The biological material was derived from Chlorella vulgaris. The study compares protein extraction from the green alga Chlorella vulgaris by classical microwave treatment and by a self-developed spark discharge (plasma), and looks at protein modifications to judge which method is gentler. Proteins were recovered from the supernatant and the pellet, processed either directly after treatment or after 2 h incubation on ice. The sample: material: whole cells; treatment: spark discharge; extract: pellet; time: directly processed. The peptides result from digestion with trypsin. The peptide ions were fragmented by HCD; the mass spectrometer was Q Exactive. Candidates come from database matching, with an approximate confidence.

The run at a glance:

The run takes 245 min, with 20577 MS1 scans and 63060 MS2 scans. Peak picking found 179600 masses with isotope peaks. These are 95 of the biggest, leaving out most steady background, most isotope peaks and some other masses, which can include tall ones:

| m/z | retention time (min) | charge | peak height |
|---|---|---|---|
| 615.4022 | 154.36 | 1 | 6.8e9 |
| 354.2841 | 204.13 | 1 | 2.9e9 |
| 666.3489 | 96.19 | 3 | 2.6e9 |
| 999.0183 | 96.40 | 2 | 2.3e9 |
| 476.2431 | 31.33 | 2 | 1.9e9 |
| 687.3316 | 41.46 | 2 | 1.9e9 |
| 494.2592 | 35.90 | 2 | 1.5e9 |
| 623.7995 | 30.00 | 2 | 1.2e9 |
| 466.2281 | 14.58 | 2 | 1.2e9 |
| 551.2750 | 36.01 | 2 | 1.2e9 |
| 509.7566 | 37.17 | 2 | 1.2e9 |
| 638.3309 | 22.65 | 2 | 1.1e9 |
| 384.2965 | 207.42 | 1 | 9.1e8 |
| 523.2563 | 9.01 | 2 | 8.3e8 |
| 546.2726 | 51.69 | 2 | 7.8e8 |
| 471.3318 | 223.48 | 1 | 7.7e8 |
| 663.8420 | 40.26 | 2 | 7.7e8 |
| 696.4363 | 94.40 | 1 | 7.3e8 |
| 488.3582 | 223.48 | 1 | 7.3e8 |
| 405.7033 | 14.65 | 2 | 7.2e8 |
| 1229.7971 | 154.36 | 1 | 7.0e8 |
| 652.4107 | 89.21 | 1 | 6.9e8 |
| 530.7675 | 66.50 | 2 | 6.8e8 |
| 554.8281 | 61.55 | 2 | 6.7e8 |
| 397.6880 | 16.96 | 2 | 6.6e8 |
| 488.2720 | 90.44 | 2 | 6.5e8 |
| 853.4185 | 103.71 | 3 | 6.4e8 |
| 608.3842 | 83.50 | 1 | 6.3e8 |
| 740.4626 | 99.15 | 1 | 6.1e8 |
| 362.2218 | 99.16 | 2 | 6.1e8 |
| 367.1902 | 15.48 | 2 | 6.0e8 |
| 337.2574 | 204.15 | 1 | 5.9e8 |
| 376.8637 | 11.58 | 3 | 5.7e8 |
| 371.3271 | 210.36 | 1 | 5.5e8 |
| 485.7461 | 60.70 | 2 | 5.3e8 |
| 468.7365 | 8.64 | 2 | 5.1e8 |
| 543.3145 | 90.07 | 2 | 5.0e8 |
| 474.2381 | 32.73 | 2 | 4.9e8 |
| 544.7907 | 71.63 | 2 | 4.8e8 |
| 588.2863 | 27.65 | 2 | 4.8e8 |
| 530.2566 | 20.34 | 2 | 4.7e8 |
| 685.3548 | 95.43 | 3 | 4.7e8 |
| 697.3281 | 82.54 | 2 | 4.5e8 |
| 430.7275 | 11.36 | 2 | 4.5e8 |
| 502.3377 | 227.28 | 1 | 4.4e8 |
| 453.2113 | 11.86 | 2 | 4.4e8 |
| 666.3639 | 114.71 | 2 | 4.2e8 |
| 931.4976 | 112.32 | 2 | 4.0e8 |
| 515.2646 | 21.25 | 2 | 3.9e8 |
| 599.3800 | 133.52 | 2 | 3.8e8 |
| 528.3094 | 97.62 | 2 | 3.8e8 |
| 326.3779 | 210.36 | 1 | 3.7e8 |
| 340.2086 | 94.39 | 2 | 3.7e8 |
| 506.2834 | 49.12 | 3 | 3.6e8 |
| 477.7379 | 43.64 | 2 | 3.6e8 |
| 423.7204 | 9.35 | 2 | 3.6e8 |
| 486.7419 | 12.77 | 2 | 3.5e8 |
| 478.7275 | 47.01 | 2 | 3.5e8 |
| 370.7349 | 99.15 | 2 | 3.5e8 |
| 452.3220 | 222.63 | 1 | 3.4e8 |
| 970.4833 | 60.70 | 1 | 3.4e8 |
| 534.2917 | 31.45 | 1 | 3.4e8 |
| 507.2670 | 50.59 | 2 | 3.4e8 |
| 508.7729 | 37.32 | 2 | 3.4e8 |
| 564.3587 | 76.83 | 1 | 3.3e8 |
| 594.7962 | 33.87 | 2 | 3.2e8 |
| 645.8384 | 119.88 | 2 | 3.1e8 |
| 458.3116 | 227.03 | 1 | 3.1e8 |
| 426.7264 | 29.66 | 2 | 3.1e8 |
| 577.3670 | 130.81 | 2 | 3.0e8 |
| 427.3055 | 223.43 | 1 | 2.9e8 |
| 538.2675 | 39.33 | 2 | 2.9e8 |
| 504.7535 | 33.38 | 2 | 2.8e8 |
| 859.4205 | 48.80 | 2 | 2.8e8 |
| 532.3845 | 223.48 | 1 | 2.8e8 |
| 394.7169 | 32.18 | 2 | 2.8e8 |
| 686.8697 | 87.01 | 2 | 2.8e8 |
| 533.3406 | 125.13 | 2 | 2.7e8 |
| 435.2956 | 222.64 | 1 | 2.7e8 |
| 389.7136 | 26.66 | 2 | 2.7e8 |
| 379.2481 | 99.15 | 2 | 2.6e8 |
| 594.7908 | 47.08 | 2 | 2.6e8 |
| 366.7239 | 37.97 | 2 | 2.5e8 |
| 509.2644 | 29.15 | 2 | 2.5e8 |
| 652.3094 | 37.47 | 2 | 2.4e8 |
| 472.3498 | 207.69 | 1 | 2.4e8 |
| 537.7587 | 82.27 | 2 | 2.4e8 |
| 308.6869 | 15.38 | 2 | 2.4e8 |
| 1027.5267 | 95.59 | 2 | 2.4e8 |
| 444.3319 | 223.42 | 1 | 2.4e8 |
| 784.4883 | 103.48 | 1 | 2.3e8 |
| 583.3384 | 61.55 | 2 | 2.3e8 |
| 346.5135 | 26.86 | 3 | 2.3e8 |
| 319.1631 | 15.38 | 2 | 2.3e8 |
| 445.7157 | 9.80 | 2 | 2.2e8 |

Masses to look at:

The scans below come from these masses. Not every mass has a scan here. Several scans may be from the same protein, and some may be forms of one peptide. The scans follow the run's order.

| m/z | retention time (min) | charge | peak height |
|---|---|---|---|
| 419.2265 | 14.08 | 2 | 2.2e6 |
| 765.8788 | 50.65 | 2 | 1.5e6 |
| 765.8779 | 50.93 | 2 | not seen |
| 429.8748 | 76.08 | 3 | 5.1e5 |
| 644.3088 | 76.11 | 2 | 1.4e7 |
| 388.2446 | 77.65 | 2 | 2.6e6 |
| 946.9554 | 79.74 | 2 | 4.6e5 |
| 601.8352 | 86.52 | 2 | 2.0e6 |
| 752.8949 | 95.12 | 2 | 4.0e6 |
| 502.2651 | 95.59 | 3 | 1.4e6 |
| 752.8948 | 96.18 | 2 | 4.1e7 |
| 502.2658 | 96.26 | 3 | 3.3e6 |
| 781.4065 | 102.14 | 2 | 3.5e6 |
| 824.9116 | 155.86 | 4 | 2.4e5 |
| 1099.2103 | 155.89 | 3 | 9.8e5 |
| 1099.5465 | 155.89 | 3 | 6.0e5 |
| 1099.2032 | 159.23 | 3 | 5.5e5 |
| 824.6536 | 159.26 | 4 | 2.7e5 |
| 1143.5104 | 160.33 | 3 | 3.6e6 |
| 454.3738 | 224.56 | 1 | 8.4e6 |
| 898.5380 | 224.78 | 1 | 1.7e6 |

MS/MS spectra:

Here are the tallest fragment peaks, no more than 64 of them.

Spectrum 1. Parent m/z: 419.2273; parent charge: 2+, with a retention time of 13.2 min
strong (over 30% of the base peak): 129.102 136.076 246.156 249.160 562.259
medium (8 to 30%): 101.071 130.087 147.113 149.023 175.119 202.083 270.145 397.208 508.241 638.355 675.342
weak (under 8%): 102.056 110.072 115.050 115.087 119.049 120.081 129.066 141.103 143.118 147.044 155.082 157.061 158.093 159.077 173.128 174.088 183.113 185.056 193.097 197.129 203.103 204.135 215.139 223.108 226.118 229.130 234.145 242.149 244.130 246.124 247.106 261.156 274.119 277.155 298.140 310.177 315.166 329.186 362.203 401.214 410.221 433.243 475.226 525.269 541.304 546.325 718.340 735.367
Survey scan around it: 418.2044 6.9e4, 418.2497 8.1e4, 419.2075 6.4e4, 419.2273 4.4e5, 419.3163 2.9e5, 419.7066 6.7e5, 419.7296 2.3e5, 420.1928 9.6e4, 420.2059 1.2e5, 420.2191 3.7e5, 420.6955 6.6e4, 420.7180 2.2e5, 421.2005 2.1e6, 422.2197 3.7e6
Shortlist:
- QYLATNK	0.90
Protein: ATP synthase subunit alpha, chloroplastic (atpA, P56294)
Marked peaks:
y(1) +K: 147.113
y(2) +N: 261.156
y(3) +T: 362.203
y(4) +A: 433.243
y(5) +L: 546.325
y(1)-H2O: 129.102
y(1)-NH3: 130.087
y(2)-NH3: 244.130
b(2)-H2O: 274.119
a(1): 101.071
precursor-H2O++: 410.221
Y immonium: 136.076
Likely interfering peptide: SNLQSYK (2+), giving b(2) 202.083, y(2) 310.177, b(3) 315.166, y(3) 397.208, y(4) 525.269, y(5) 638.355

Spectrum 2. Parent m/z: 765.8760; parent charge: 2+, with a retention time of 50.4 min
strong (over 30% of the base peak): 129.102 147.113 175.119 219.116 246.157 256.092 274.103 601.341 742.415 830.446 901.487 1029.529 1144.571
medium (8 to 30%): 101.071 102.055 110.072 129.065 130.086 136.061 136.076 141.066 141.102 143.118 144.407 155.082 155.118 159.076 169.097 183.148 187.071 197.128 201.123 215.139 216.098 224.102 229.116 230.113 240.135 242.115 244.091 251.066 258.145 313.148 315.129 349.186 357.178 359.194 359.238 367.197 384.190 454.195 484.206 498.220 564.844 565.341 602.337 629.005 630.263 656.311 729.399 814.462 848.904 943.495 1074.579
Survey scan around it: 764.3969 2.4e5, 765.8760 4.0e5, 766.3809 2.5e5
Shortlist:
- ASDLDQATQNQLAR	0.99
Protein: ATP synthase subunit alpha, chloroplastic (atpA, P56294)
Marked peaks:
y(1) +R: 175.119
y(2) +A: 246.157
y(3) +L: 359.238
y(5) +NQ: 601.341
y(6) +Q: 729.399
y(7) +T: 830.446
y(8) +A: 901.487
y(9) +Q: 1029.529
y(10) +D: 1144.571
b(2) +AS: 159.076
b(3) +D: 274.103
b(6) +LDQ: 630.263
b(2)-H2O: 141.066
b(3)-H2O: 256.092
b(5)-H2O: 484.206
internal-DL-CO: 201.123
internal-DQ-CO: 216.098
internal-DL: 229.116
internal-TQ: 230.113
internal-DQ: 244.091
internal-DQA: 315.129
internal-LDQ: 357.178
Q immonium: 101.071

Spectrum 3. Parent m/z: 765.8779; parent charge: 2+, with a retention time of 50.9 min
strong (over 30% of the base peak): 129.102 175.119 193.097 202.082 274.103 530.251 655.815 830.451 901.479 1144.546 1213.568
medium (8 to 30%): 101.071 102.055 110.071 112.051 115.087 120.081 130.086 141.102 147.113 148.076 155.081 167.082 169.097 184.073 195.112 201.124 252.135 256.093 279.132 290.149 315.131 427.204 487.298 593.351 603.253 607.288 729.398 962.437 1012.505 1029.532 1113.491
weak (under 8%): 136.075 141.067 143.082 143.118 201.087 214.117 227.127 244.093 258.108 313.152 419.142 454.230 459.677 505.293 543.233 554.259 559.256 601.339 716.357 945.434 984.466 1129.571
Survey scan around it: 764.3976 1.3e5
The same precursor as scan 2. The peaks in common include that scan's b(3), y(1), y(5), y(6), y(7), y(8) and y(9).
Shortlist:
- ASDLDQATQNQLAR	0.99
Protein: ATP synthase subunit alpha, chloroplastic (atpA, P56294)
Marked peaks:
y(1) +R: 175.119
y(4) +QLA: 487.298
y(5) +N: 601.339
y(6) +Q: 729.398
y(7) +T: 830.451
y(8) +A: 901.479
y(9) +Q: 1029.532
b(3) +ASD: 274.103
y(9)-NH3: 1012.505
b(2)-H2O: 141.067
b(3)-H2O: 256.093
internal-DQA: 315.131
Q immonium: 101.071

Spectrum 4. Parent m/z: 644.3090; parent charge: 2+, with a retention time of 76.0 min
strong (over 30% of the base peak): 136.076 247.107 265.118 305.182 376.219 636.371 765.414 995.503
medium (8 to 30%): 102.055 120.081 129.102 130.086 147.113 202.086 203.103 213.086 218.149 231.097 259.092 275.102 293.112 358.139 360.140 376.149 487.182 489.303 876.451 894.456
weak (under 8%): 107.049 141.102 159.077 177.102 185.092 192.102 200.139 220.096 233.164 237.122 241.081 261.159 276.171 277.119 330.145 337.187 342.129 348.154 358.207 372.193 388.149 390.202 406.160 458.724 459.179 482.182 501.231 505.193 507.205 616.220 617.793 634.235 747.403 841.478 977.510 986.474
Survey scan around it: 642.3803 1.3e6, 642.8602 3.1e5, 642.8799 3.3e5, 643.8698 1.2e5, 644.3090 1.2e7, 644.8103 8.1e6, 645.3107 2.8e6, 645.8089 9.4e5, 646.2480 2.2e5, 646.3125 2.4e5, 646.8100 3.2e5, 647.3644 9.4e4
Shortlist:
- EYTEEFLASAK	0.99
Protein: ATP synthase subunit alpha, chloroplastic (atpA, P56294)
Marked peaks:
y(1) +K: 147.113
y(2) +A: 218.149
y(3) +S: 305.182
y(4) +A: 376.219
y(5) +L: 489.303
y(6) +F: 636.371
y(7) +E: 765.414
y(8) +E: 894.456
y(9) +T: 995.503
b(2) +EY: 293.112
y(1)-H2O: 129.102
y(1)-NH3: 130.086
y(2)-H2O: 200.139
y(4)-H2O: 358.207
y(7)-H2O: 747.403
y(8)-H2O: 876.451
b(2)-H2O: 275.102
b(3)-H2O: 376.149
b(4)-H2O: 505.193
b(5)-H2O: 634.235
a(1): 102.055
a(2): 265.118
internal-AS: 159.077
internal-TE-CO: 203.103
internal-TE-H2O: 213.086
internal-TE: 231.097
internal-FL-CO: 233.164
internal-EE-H2O: 241.081
internal-EE: 259.092
internal-FL: 261.159
internal-EF: 277.119
internal-TEE-H2O: 342.129
internal-TEE: 360.140
internal-EFL-H2O: 372.193
internal-EEF-H2O: 388.149
internal-EFL: 390.202
internal-EEF: 406.160
internal-TEEF: 507.205
F immonium: 120.081
Y immonium: 136.076

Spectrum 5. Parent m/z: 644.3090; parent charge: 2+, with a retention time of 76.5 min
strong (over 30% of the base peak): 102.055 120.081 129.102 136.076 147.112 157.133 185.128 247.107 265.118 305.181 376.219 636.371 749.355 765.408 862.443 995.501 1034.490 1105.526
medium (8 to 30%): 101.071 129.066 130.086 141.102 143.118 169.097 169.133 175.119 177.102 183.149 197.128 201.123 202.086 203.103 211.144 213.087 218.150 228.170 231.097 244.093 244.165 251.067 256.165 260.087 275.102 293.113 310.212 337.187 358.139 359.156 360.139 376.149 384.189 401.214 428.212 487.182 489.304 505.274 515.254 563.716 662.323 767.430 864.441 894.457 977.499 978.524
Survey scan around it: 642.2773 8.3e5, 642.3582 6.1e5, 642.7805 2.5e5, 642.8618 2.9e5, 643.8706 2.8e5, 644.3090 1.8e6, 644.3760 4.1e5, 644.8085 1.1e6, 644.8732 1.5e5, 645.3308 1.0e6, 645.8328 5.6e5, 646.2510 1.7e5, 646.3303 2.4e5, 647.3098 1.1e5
The same precursor as scan 4. Shared peaks include scan 4's y(2), y(3), y(4), y(5), y(6), y(7), y(8) and y(9).
Shortlist:
- EYTEEFLASAK	0.99
Protein: ATP synthase subunit alpha, chloroplastic (atpA, P56294)
Marked peaks:
y(1) +K: 147.112
y(2) +A: 218.150
y(3) +S: 305.181
y(4) +A: 376.219
y(5) +L: 489.304
y(6) +F: 636.371
y(7) +E: 765.408
y(8) +E: 894.457
y(9) +T: 995.501
b(2) +EY: 293.113
y(1)-H2O: 129.102
y(1)-NH3: 130.086
y(2)-NH3: 201.123
y(9)-H2O: 977.499
b(2)-H2O: 275.102
b(3)-H2O: 376.149
a(1): 102.055
a(2): 265.118
internal-TEE: 360.139
F immonium: 120.081
Y immonium: 136.076

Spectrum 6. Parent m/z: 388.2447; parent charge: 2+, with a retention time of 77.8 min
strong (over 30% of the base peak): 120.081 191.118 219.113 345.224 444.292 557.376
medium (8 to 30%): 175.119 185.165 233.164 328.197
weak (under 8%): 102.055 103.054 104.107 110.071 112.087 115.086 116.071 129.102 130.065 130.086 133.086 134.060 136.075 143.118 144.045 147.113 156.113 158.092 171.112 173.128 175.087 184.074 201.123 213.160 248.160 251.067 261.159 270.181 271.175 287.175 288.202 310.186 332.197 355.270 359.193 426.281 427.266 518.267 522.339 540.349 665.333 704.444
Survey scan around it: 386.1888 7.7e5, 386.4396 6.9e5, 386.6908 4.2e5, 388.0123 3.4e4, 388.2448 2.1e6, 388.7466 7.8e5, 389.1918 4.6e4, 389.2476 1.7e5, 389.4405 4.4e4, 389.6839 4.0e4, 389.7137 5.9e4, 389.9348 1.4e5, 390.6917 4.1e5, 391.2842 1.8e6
Shortlist:
- AFLVGLR	0.95
Protein: ATP synthase subunit alpha, chloroplastic (atpA, P56294)
Marked peaks:
y(1) +R: 175.119
y(2) +L: 288.202
y(3) +G: 345.224
y(4) +V: 444.292
y(5) +L: 557.376
y(6) +F: 704.444
b(2) +AF: 219.113
b(3) +L: 332.197
y(1)-NH3: 158.092
y(2)-NH3: 271.175
y(3)-NH3: 328.197
y(4)-H2O: 426.281
y(4)-NH3: 427.266
y(5)-NH3: 540.349
a(2): 191.118
internal-GL-CO: 143.118
internal-GL: 171.112
internal-LV-CO: 185.165
internal-LV: 213.160
internal-FL-CO: 233.164
internal-FL: 261.159
internal-LVG: 270.181
R-NH3 immonium: 112.087
F immonium: 120.081

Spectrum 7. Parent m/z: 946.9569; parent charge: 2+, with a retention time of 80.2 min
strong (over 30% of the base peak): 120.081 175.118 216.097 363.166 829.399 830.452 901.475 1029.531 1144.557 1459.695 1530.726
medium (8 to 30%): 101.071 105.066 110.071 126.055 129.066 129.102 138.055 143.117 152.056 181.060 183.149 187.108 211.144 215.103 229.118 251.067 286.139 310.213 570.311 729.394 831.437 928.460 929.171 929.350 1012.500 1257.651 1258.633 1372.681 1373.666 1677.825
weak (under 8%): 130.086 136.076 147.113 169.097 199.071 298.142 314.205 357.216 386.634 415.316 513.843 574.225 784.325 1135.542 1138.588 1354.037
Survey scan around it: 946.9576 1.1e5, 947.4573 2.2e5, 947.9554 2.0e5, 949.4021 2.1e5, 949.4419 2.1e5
Compared with scan 3, this peptide measures about 362.16 Da heavier. Shared peaks include scan 3's y(1), y(6), y(7), y(8) and y(9).
Shortlist:
- SQFASDLDQATQNQLAR	0.99
Protein: ATP synthase subunit alpha, chloroplastic (atpA, P56294)
Marked peaks:
y(1) +R: 175.118
y(6): 729.394
y(7) +T: 830.452
y(8) +A: 901.475
y(9) +Q: 1029.531
y(10) +D: 1144.557
y(11) +L: 1257.651
y(12) +D: 1372.681
y(13) +S: 1459.695
y(14) +A: 1530.726
y(15) +F: 1677.825
b(2) +SQ: 216.097
b(3) +F: 363.166
y(9)-NH3: 1012.500
b(2)-NH3: 199.071
internal-DL: 229.118
Q immonium: 101.071
F immonium: 120.081

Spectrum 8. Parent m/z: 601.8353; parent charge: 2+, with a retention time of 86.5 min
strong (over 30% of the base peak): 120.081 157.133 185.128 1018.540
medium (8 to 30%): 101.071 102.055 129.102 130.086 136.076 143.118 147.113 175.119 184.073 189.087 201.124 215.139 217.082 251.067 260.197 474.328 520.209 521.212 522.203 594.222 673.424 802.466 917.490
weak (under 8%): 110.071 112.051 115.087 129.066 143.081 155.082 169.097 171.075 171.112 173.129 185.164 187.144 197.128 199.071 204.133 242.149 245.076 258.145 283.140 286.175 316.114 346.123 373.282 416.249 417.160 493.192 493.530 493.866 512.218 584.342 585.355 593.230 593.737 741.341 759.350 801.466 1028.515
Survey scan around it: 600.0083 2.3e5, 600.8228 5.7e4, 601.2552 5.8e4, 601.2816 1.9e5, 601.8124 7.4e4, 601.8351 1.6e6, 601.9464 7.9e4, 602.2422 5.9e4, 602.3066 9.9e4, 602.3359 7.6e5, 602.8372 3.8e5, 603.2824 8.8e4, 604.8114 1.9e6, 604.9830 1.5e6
Shortlist:
- ALTDEAQTLLK	0.99
Protein: ATP synthase subunit alpha, chloroplastic (atpA, P56294)
Marked peaks:
y(1) +K: 147.113
y(2) +L: 260.197
y(3) +L: 373.282
y(4) +T: 474.328
y(6) +AQ: 673.424
y(7) +E: 802.466
y(8) +D: 917.490
y(9) +T: 1018.540
b(2) +AL: 185.128
b(3) +T: 286.175
y(1)-H2O: 129.102
y(1)-NH3: 130.086
y(5)-NH3: 585.355
a(2): 157.133
internal-LT-CO: 187.144
internal-TD-CO: 189.087
internal-LT-H2O: 197.128
internal-TD-H2O: 199.071
internal-LT: 215.139
internal-TD: 217.082
internal-DE: 245.076
internal-DEA: 316.114
internal-TDE: 346.123
internal-TDEA: 417.160
Q immonium: 101.071
E immonium: 102.055

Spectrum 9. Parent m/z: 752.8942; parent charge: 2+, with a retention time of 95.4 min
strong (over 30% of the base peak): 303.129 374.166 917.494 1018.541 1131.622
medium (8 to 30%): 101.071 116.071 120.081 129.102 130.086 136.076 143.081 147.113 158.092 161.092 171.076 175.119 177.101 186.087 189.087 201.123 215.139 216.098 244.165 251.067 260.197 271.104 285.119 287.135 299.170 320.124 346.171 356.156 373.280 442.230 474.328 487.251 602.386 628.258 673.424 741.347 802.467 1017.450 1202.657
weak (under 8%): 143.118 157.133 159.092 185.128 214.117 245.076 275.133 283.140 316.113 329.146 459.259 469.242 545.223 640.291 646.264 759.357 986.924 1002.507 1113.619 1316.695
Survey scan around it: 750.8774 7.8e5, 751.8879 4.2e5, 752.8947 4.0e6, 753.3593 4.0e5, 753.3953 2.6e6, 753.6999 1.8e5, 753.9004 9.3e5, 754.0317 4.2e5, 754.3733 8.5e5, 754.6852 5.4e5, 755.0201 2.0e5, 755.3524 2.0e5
Compared with scan 8, this peptide measures about 302.12 Da heavier. Recurring here: scan 8's y(1), y(2), y(3), y(4), y(6), y(7), y(8) and y(9). Shifted by that mass: that scan's b(2) to 487.251 (b(5) here).
Shortlist:
- STNALTDEAQTLLK	0.99
Protein: ATP synthase subunit alpha, chloroplastic (atpA, P56294)
Marked peaks:
y(1) +K: 147.113
y(2) +L: 260.197
y(3) +L: 373.280
y(4) +T: 474.328
y(5) +Q: 602.386
y(6) +A: 673.424
y(7) +E: 802.467
y(8) +D: 917.494
y(9) +T: 1018.541
y(10) +L: 1131.622
y(11) +A: 1202.657
y(12) +N: 1316.695
b(2) +ST: 189.087
b(3) +N: 303.129
b(4) +A: 374.166
b(5) +L: 487.251
y(1)-H2O: 129.102
y(1)-NH3: 130.086
y(10)-H2O: 1113.619
b(2)-H2O: 171.076
b(3)-H2O: 285.119
b(4)-H2O: 356.156
b(5)-H2O: 469.242
a(2): 161.092
a(3): 275.133
a(4): 346.171
a(5): 459.259
internal-AL-CO: 157.133
internal-NA-CO: 158.092
internal-AL: 185.128
internal-NA: 186.087
internal-LT: 215.139
internal-TN: 216.098
internal-DE: 245.076
internal-TNA: 287.135
internal-NAL: 299.170
internal-DEA: 316.113
internal-EAQ: 329.146
Q immonium: 101.071

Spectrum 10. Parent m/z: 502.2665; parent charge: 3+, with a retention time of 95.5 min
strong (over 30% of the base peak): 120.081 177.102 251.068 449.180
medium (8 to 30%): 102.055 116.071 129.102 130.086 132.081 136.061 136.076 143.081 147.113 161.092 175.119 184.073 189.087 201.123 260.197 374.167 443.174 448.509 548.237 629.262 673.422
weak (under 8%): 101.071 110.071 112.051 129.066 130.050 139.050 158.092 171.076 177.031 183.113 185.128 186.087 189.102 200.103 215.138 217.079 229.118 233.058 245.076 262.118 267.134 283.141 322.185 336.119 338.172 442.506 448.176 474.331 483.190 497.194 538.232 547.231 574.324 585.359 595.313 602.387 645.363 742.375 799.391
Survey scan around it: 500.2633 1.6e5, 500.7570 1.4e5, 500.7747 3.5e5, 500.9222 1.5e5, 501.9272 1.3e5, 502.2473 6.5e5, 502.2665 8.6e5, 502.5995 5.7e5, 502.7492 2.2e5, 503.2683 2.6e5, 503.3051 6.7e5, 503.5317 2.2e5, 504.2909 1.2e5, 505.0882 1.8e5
Same neutral mass as scan 9, in a different charge state and at about the same time. The peaks in common include that scan's b(2), b(4), y(1), y(2), y(4), y(5) and y(6).
Shortlist:
- STNALTDEAQTLLK	0.99
Protein: ATP synthase subunit alpha, chloroplastic (atpA, P56294)
Marked peaks:
y(1) +K: 147.113
y(2) +L: 260.197
y(4) +TL: 474.331
y(5) +Q: 602.387
y(6) +A: 673.422
b(2) +ST: 189.087
b(4) +NA: 374.167
y(1)-H2O: 129.102
y(1)-NH3: 130.086
y(5)-NH3: 585.359
b(2)-H2O: 171.076
a(2): 161.092
Q immonium: 101.071
E immonium: 102.055

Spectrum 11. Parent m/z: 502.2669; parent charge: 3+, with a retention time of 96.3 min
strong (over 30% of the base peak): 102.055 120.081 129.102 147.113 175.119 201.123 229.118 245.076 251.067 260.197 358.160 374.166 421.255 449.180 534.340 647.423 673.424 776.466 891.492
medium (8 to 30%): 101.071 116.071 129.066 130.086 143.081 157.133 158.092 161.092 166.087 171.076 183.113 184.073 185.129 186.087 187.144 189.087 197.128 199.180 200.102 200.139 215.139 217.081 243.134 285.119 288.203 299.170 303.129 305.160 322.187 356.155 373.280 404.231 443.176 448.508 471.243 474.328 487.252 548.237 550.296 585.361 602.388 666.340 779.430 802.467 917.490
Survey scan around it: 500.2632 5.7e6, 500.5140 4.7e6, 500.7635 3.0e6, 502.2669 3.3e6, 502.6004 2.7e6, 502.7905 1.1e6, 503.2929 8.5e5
Same precursor as scan 10. Shared peaks include that scan's b(2), b(4), y(1), y(2), y(4), y(5) and y(6).
Shortlist:
- STNALTDEAQTLLK	0.99
Protein: ATP synthase subunit alpha, chloroplastic (atpA, P56294)
Marked peaks:
y(1) +K: 147.113
y(2) +L: 260.197
y(3) +L: 373.280
y(3)++: 187.144
y(4) +T: 474.328
y(5) +Q: 602.388
y(6) +A: 673.424
y(7) +E: 802.467
y(8) +D: 917.490
b(2) +ST: 189.087
b(3) +N: 303.129
b(4) +A: 374.166
b(5) +L: 487.252
y(1)-H2O: 129.102
y(1)-NH3: 130.086
y(5)-NH3: 585.361
b(2)-H2O: 171.076
b(3)-H2O: 285.119
b(4)-H2O: 356.155
a(2): 161.092
internal-NAL: 299.170
Q immonium: 101.071
E immonium: 102.055
Likely interfering peptide: LDEIIVFR (2+), giving y(1) 175.119, b(2) 229.118, y(2) 322.187, b(3) 358.160, y(3) 421.255, b(4) 471.243, y(4) 534.340, y(5) 647.423, y(6) 776.466, y(7) 891.492

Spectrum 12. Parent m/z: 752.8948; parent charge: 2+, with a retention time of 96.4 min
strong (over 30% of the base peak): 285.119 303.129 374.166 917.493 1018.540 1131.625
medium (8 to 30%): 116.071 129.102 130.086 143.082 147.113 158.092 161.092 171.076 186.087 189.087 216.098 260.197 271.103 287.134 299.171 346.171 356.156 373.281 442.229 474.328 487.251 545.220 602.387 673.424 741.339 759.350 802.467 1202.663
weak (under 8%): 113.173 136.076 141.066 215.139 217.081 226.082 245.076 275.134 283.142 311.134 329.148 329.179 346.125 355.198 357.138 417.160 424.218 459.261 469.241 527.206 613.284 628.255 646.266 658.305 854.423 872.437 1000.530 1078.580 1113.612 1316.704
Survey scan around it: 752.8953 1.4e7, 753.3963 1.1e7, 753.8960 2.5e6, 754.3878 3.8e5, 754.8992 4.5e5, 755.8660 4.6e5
The same precursor as scan 9. Shared peaks include scan 9's y(5), y(6), y(7), y(8), y(9), y(10), y(11) and y(12).
Shortlist:
- STNALTDEAQTLLK	0.99
Protein: ATP synthase subunit alpha, chloroplastic (atpA, P56294)
Marked peaks:
y(1) +K: 147.113
y(2) +L: 260.197
y(3) +L: 373.281
y(4) +T: 474.328
y(5) +Q: 602.387
y(6) +A: 673.424
y(7) +E: 802.467
y(8) +D: 917.493
y(9) +T: 1018.540
y(10) +L: 1131.625
y(11) +A: 1202.663
y(12) +N: 1316.704
b(2) +ST: 189.087
b(3) +N: 303.129
b(4) +A: 374.166
b(5) +L: 487.251
y(1)-H2O: 129.102
y(1)-NH3: 130.086
y(9)-H2O: 1000.530
y(10)-H2O: 1113.612
b(2)-H2O: 171.076
b(3)-H2O: 285.119
b(4)-H2O: 356.156
b(4)-NH3: 357.138
b(5)-H2O: 469.241
a(2): 161.092
a(3): 275.134
a(4): 346.171
internal-NA-CO: 158.092
internal-NA: 186.087
internal-LT: 215.139
internal-TN: 216.098
internal-TD: 217.081
internal-DE: 245.076
internal-TNA: 287.134
internal-NAL: 299.171
internal-TDE: 346.125
internal-TDEA: 417.160

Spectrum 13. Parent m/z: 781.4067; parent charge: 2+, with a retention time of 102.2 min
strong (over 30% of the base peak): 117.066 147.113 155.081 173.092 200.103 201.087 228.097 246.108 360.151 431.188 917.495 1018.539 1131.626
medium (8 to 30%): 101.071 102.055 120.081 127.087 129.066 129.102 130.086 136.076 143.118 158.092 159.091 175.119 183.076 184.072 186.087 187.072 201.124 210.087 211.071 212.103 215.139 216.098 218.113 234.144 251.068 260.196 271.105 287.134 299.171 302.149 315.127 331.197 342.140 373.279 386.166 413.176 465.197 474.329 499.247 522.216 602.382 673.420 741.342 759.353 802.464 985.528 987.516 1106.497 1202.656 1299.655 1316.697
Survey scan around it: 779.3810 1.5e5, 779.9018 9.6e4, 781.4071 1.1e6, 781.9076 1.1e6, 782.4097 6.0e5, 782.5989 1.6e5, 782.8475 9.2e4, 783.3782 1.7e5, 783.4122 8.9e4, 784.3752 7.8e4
Relative to scan 11, the neutral mass is about 57.02 Da heavier. The peaks in common include that scan's y(1), y(2), y(3), y(4), y(5), y(6), y(7) and y(8). Moved by the same mass: scan 11's b(2) to 246.108, b(3) to 360.151, b(4) to 431.188.
Shortlist:
- [Carbamidomethyl]-STNALTDEAQTLLK	0.70
Protein: ATP synthase subunit alpha, chloroplastic (atpA, P56294), if the peptide is right
Marked peaks:
y(1) +K: 147.113
y(2) +L: 260.196
y(3) +L: 373.279
y(4) +T: 474.329
y(5) +Q: 602.382
y(6) +A: 673.420
y(7) +E: 802.464
y(8) +D: 917.495
y(9) +T: 1018.539
y(10) +L: 1131.626
y(11) +A: 1202.656
y(12) +N: 1316.697
b(2) +[Carbamidomethyl]-ST: 246.108
b(3) +N: 360.151
b(4) +A: 431.188
y(1)-H2O: 129.102
y(1)-NH3: 130.086
b(2)-H2O: 228.097
b(3)-H2O: 342.140
b(4)-H2O: 413.176
a(1): 117.066
a(2): 218.113
internal-NA-CO: 158.092
internal-EA-CO: 173.092
internal-EA-H2O: 183.076
internal-NA: 186.087
internal-AQ: 200.103
internal-EA: 201.087
internal-LT: 215.139
internal-TN: 216.098
internal-TNA: 287.134
internal-NAL: 299.171
Q immonium: 101.071
E immonium: 102.055

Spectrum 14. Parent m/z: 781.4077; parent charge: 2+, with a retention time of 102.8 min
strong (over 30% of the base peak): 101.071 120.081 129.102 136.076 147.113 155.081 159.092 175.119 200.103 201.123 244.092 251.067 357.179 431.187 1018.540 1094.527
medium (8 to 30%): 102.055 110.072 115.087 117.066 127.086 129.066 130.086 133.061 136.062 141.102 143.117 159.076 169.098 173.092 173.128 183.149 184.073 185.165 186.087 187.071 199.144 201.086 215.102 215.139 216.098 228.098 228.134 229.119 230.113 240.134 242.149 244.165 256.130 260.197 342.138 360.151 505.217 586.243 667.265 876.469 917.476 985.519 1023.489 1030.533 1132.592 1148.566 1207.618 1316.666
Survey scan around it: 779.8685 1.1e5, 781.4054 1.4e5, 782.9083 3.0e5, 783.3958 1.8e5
Shortlist:
- [Carbamidomethyl]-STNALTDEAQTLLK	0.40
Protein: ATP synthase subunit alpha, chloroplastic (atpA, P56294), if the peptide is right
Marked peaks:
y(1) +K: 147.113
y(2) +L: 260.197
y(9): 1018.540
b(3) +[Carbamidomethyl]-STN: 360.151
b(4) +A: 431.187
y(1)-H2O: 129.102
y(1)-NH3: 130.086
b(2)-H2O: 228.098
b(3)-H2O: 342.138
a(1): 117.066
Q immonium: 101.071
E immonium: 102.055

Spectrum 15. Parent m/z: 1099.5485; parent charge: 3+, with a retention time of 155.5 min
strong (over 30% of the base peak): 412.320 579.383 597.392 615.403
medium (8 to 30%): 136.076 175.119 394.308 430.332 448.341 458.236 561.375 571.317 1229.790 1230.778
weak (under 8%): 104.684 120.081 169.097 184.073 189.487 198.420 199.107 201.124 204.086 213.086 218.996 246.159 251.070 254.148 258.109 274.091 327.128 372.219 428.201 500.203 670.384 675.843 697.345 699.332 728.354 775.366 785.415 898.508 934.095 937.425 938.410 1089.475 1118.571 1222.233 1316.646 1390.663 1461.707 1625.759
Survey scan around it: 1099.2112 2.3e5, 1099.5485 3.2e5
Shortlist:
- QSQSSPLSLEDQVASIYAGTNGYLDVLPADR via the M+2 peak	0.85
- QSQSSPLSLEDQVASIYAGTN[Deamidated]GYLDVLPADR via the M+1 peak	0.05
Deamidation and a 13C precursor both add about 1 Da.
Protein: ATP synthase subunit alpha, chloroplastic (atpA, P56294)
Marked peaks (top candidate):
y(1) +R: 175.119
y(4) +PAD: 458.236
y(5) +L: 571.317
y(6) +V: 670.384
y(7) +D: 785.415
y(8) +L: 898.508
y(10) +GY: 1118.571
y(14): 1461.707
b(7): 728.354
y(12)-NH3: 1316.646
b(3)-NH3: 327.128
b(5)-H2O: 500.203
Y immonium: 136.076

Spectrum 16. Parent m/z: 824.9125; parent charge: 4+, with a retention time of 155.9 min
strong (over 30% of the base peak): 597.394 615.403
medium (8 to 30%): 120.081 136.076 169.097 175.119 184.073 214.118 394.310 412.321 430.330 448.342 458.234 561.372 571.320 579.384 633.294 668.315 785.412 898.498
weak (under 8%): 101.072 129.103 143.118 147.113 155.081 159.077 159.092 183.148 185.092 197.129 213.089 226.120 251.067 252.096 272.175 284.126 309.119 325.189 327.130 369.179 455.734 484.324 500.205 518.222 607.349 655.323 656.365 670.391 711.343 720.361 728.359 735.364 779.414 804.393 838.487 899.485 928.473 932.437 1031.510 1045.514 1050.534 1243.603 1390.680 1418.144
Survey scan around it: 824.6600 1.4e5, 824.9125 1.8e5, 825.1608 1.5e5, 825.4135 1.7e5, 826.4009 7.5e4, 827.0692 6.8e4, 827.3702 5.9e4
Shortlist:
- QSQSSPLSLEDQVASIYAGTNGYLDVLPADR via the M+2 peak	0.85
Protein: ATP synthase subunit alpha, chloroplastic (atpA, P56294)
Marked peaks:
y(1) +R: 175.119
y(4) +PAD: 458.234
y(5) +L: 571.320
y(6) +V: 670.391
y(7) +D: 785.412
y(8) +L: 898.498
y(13): 1390.680
b(5): 518.222
b(7) +PL: 728.359
b(9) +SL: 928.473
y(15)-NH3++: 804.393
b(3)-NH3: 327.130
b(5)-H2O: 500.205
a(1): 101.072
internal-PAD: 284.126
Y immonium: 136.076

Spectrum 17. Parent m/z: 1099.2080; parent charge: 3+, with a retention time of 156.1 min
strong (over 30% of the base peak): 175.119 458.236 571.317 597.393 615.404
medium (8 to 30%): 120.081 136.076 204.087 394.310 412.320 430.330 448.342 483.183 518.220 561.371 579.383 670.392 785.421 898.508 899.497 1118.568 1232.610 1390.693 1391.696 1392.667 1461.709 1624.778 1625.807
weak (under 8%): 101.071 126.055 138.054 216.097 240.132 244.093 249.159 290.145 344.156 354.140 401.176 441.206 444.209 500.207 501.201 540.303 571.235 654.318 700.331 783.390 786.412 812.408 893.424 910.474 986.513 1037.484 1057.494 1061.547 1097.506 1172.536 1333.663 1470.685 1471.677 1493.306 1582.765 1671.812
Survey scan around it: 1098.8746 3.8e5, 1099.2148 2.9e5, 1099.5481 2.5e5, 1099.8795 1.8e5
Shortlist:
- QSQSSPLSLEDQVASIYAGTNGYLDVLPADR via the M+1 peak	0.95
Protein: ATP synthase subunit alpha, chloroplastic (atpA, P56294)
Marked peaks:
y(1) +R: 175.119
y(2) +D: 290.145
y(4) +PA: 458.236
y(5) +L: 571.317
y(6) +V: 670.392
y(7) +D: 785.421
y(8) +L: 898.508
y(9) +Y: 1061.547
y(10) +G: 1118.568
y(11) +N: 1232.610
y(12) +T: 1333.663
y(13) +G: 1390.693
y(14) +A: 1461.709
y(15) +Y: 1624.778
b(2) +QS: 216.097
b(3) +Q: 344.156
b(5) +SS: 518.220
b(11): 1172.536
b(14) +QVA: 1470.685
y(4)-NH3: 441.206
b(5)-H2O: 500.207
b(5)-NH3: 501.201
b(9)-H2O: 910.474
a(1): 101.071
internal-DQ: 244.093
internal-PLSLE: 540.303
Y immonium: 136.076
y(13) 13C: 1391.696
b(14) 13C: 1471.677

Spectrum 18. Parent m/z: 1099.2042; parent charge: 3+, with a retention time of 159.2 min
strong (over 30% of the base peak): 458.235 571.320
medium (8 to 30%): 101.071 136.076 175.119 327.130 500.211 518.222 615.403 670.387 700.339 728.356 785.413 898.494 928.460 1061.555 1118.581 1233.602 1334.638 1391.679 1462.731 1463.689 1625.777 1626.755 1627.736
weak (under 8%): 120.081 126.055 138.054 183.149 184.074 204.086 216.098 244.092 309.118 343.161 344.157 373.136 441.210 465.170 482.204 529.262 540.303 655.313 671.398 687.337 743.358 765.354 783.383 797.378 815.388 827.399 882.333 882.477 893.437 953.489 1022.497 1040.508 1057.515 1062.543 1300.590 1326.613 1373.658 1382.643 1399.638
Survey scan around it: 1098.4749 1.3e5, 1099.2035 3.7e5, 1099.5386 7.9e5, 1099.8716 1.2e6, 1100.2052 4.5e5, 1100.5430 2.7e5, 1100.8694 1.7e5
Shortlist:
- QSQSSPLSLEDQVASIYAGTN[Deamidated]GYLDVLPADR	0.98
Protein: ATP synthase subunit alpha, chloroplastic (atpA, P56294)
Marked peaks:
y(1) +R: 175.119
y(4) +PAD: 458.235
y(5) +L: 571.320
y(6) +V: 670.387
y(7) +D: 785.413
y(8) +L: 898.494
y(9) +Y: 1061.555
y(10) +G: 1118.581
y(11) +N[Deamidated]: 1233.602
y(12) +T: 1334.638
y(13) +G: 1391.679
y(14) +A: 1462.731
y(15) +Y: 1625.777
y(20)++: 1062.543
b(2) +QS: 216.098
b(3) +Q: 344.157
b(5) +SS: 518.222
b(7) +PL: 728.356
b(8) +S: 815.388
b(9) +L: 928.460
b(10) +E: 1057.515
b(12) +DQ: 1300.590
y(4)-NH3: 441.210
y(13)-H2O: 1373.658
y(13)-H2O++: 687.337
b(3)-NH3: 327.130
b(5)-H2O: 500.211
b(8)-H2O: 797.378
b(13)-NH3: 1382.643
a(1): 101.071
internal-DQ: 244.092
internal-DQV: 343.161
internal-EDQ: 373.136
internal-PLSLE: 540.303
Y immonium: 136.076

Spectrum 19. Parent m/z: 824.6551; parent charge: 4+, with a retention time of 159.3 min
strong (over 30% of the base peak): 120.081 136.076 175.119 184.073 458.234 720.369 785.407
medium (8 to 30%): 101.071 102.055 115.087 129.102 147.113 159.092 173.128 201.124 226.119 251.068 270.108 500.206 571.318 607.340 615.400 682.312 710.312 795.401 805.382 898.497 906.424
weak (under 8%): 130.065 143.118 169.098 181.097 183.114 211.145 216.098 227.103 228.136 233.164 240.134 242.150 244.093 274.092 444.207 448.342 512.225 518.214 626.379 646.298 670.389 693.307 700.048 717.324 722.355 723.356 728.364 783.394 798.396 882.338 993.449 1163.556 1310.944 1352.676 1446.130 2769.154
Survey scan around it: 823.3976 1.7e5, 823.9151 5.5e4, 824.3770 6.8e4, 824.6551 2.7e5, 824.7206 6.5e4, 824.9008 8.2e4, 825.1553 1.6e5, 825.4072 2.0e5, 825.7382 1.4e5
The same neutral mass as scan 18, at another charge and at about the same time. Recurring here: that scan's b(5), b(7), y(1), y(4), y(5), y(6), y(7) and y(8).
Shortlist:
- QSQSSPLSLEDQVASIYAGTN[Deamidated]GYLDVLPADR	0.80
Protein: ATP synthase subunit alpha, chloroplastic (atpA, P56294), if the peptide is right
Marked peaks:
y(1) +R: 175.119
y(3)++ +AD: 181.097
y(4) +P: 458.234
y(5) +L: 571.318
y(6) +V: 670.389
y(7) +D: 785.407
y(8) +L: 898.497
b(2) +QS: 216.098
b(5) +QSS: 518.214
b(7) +PL: 728.364
y(14)-NH3++: 723.356
b(5)-H2O: 500.206
a(1): 101.071
E immonium: 102.055
Y immonium: 136.076

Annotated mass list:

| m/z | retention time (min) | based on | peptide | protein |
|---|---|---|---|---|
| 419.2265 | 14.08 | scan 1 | QYLATNK | atpA |
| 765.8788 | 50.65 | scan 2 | ASDLDQATQNQLAR | atpA |
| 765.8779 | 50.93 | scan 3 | ASDLDQATQNQLAR | atpA |
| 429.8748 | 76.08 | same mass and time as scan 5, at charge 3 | EYTEEFLASAK | atpA |
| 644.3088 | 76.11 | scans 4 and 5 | EYTEEFLASAK | atpA |
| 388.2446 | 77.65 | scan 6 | AFLVGLR | atpA |
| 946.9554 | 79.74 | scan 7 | SQFASDLDQATQNQLAR | atpA |
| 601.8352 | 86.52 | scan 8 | ALTDEAQTLLK | atpA |
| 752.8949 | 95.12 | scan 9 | STNALTDEAQTLLK | atpA |
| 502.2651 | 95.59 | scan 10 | STNALTDEAQTLLK | atpA |
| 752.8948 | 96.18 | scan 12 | STNALTDEAQTLLK | atpA |
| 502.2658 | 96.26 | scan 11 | STNALTDEAQTLLK | atpA |
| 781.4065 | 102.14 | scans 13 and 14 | [Carbamidomethyl]-STNALTDEAQTLLK (uncertain) | atpA, if the peptide is right |
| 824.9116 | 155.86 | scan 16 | QSQSSPLSLEDQVASIYAGTNGYLDVLPADR via the M+2 peak | atpA |
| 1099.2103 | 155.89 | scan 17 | QSQSSPLSLEDQVASIYAGTNGYLDVLPADR via the M+1 peak | atpA |
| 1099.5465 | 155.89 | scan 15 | QSQSSPLSLEDQVASIYAGTNGYLDVLPADR via the M+2 peak | atpA |
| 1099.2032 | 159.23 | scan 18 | QSQSSPLSLEDQVASIYAGTN[Deamidated]GYLDVLPADR | atpA |
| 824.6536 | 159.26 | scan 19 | QSQSSPLSLEDQVASIYAGTN[Deamidated]GYLDVLPADR (uncertain) | atpA, if the peptide is right |
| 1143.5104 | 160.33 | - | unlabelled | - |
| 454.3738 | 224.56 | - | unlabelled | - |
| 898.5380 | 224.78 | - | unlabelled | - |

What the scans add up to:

- Scans 1, 2, 3, 4, 5, 6, 7, 8, 9, 10, 11, 12, 15, 16, 17 and 18: 8 peptides of ATP synthase subunit alpha, chloroplastic (atpA, P56294). These scans cover residues 397-413, 423-453, 456-469, 478-491 and 496-506 of its 506 residues. Scans 13, 14 and 19 may belong here too.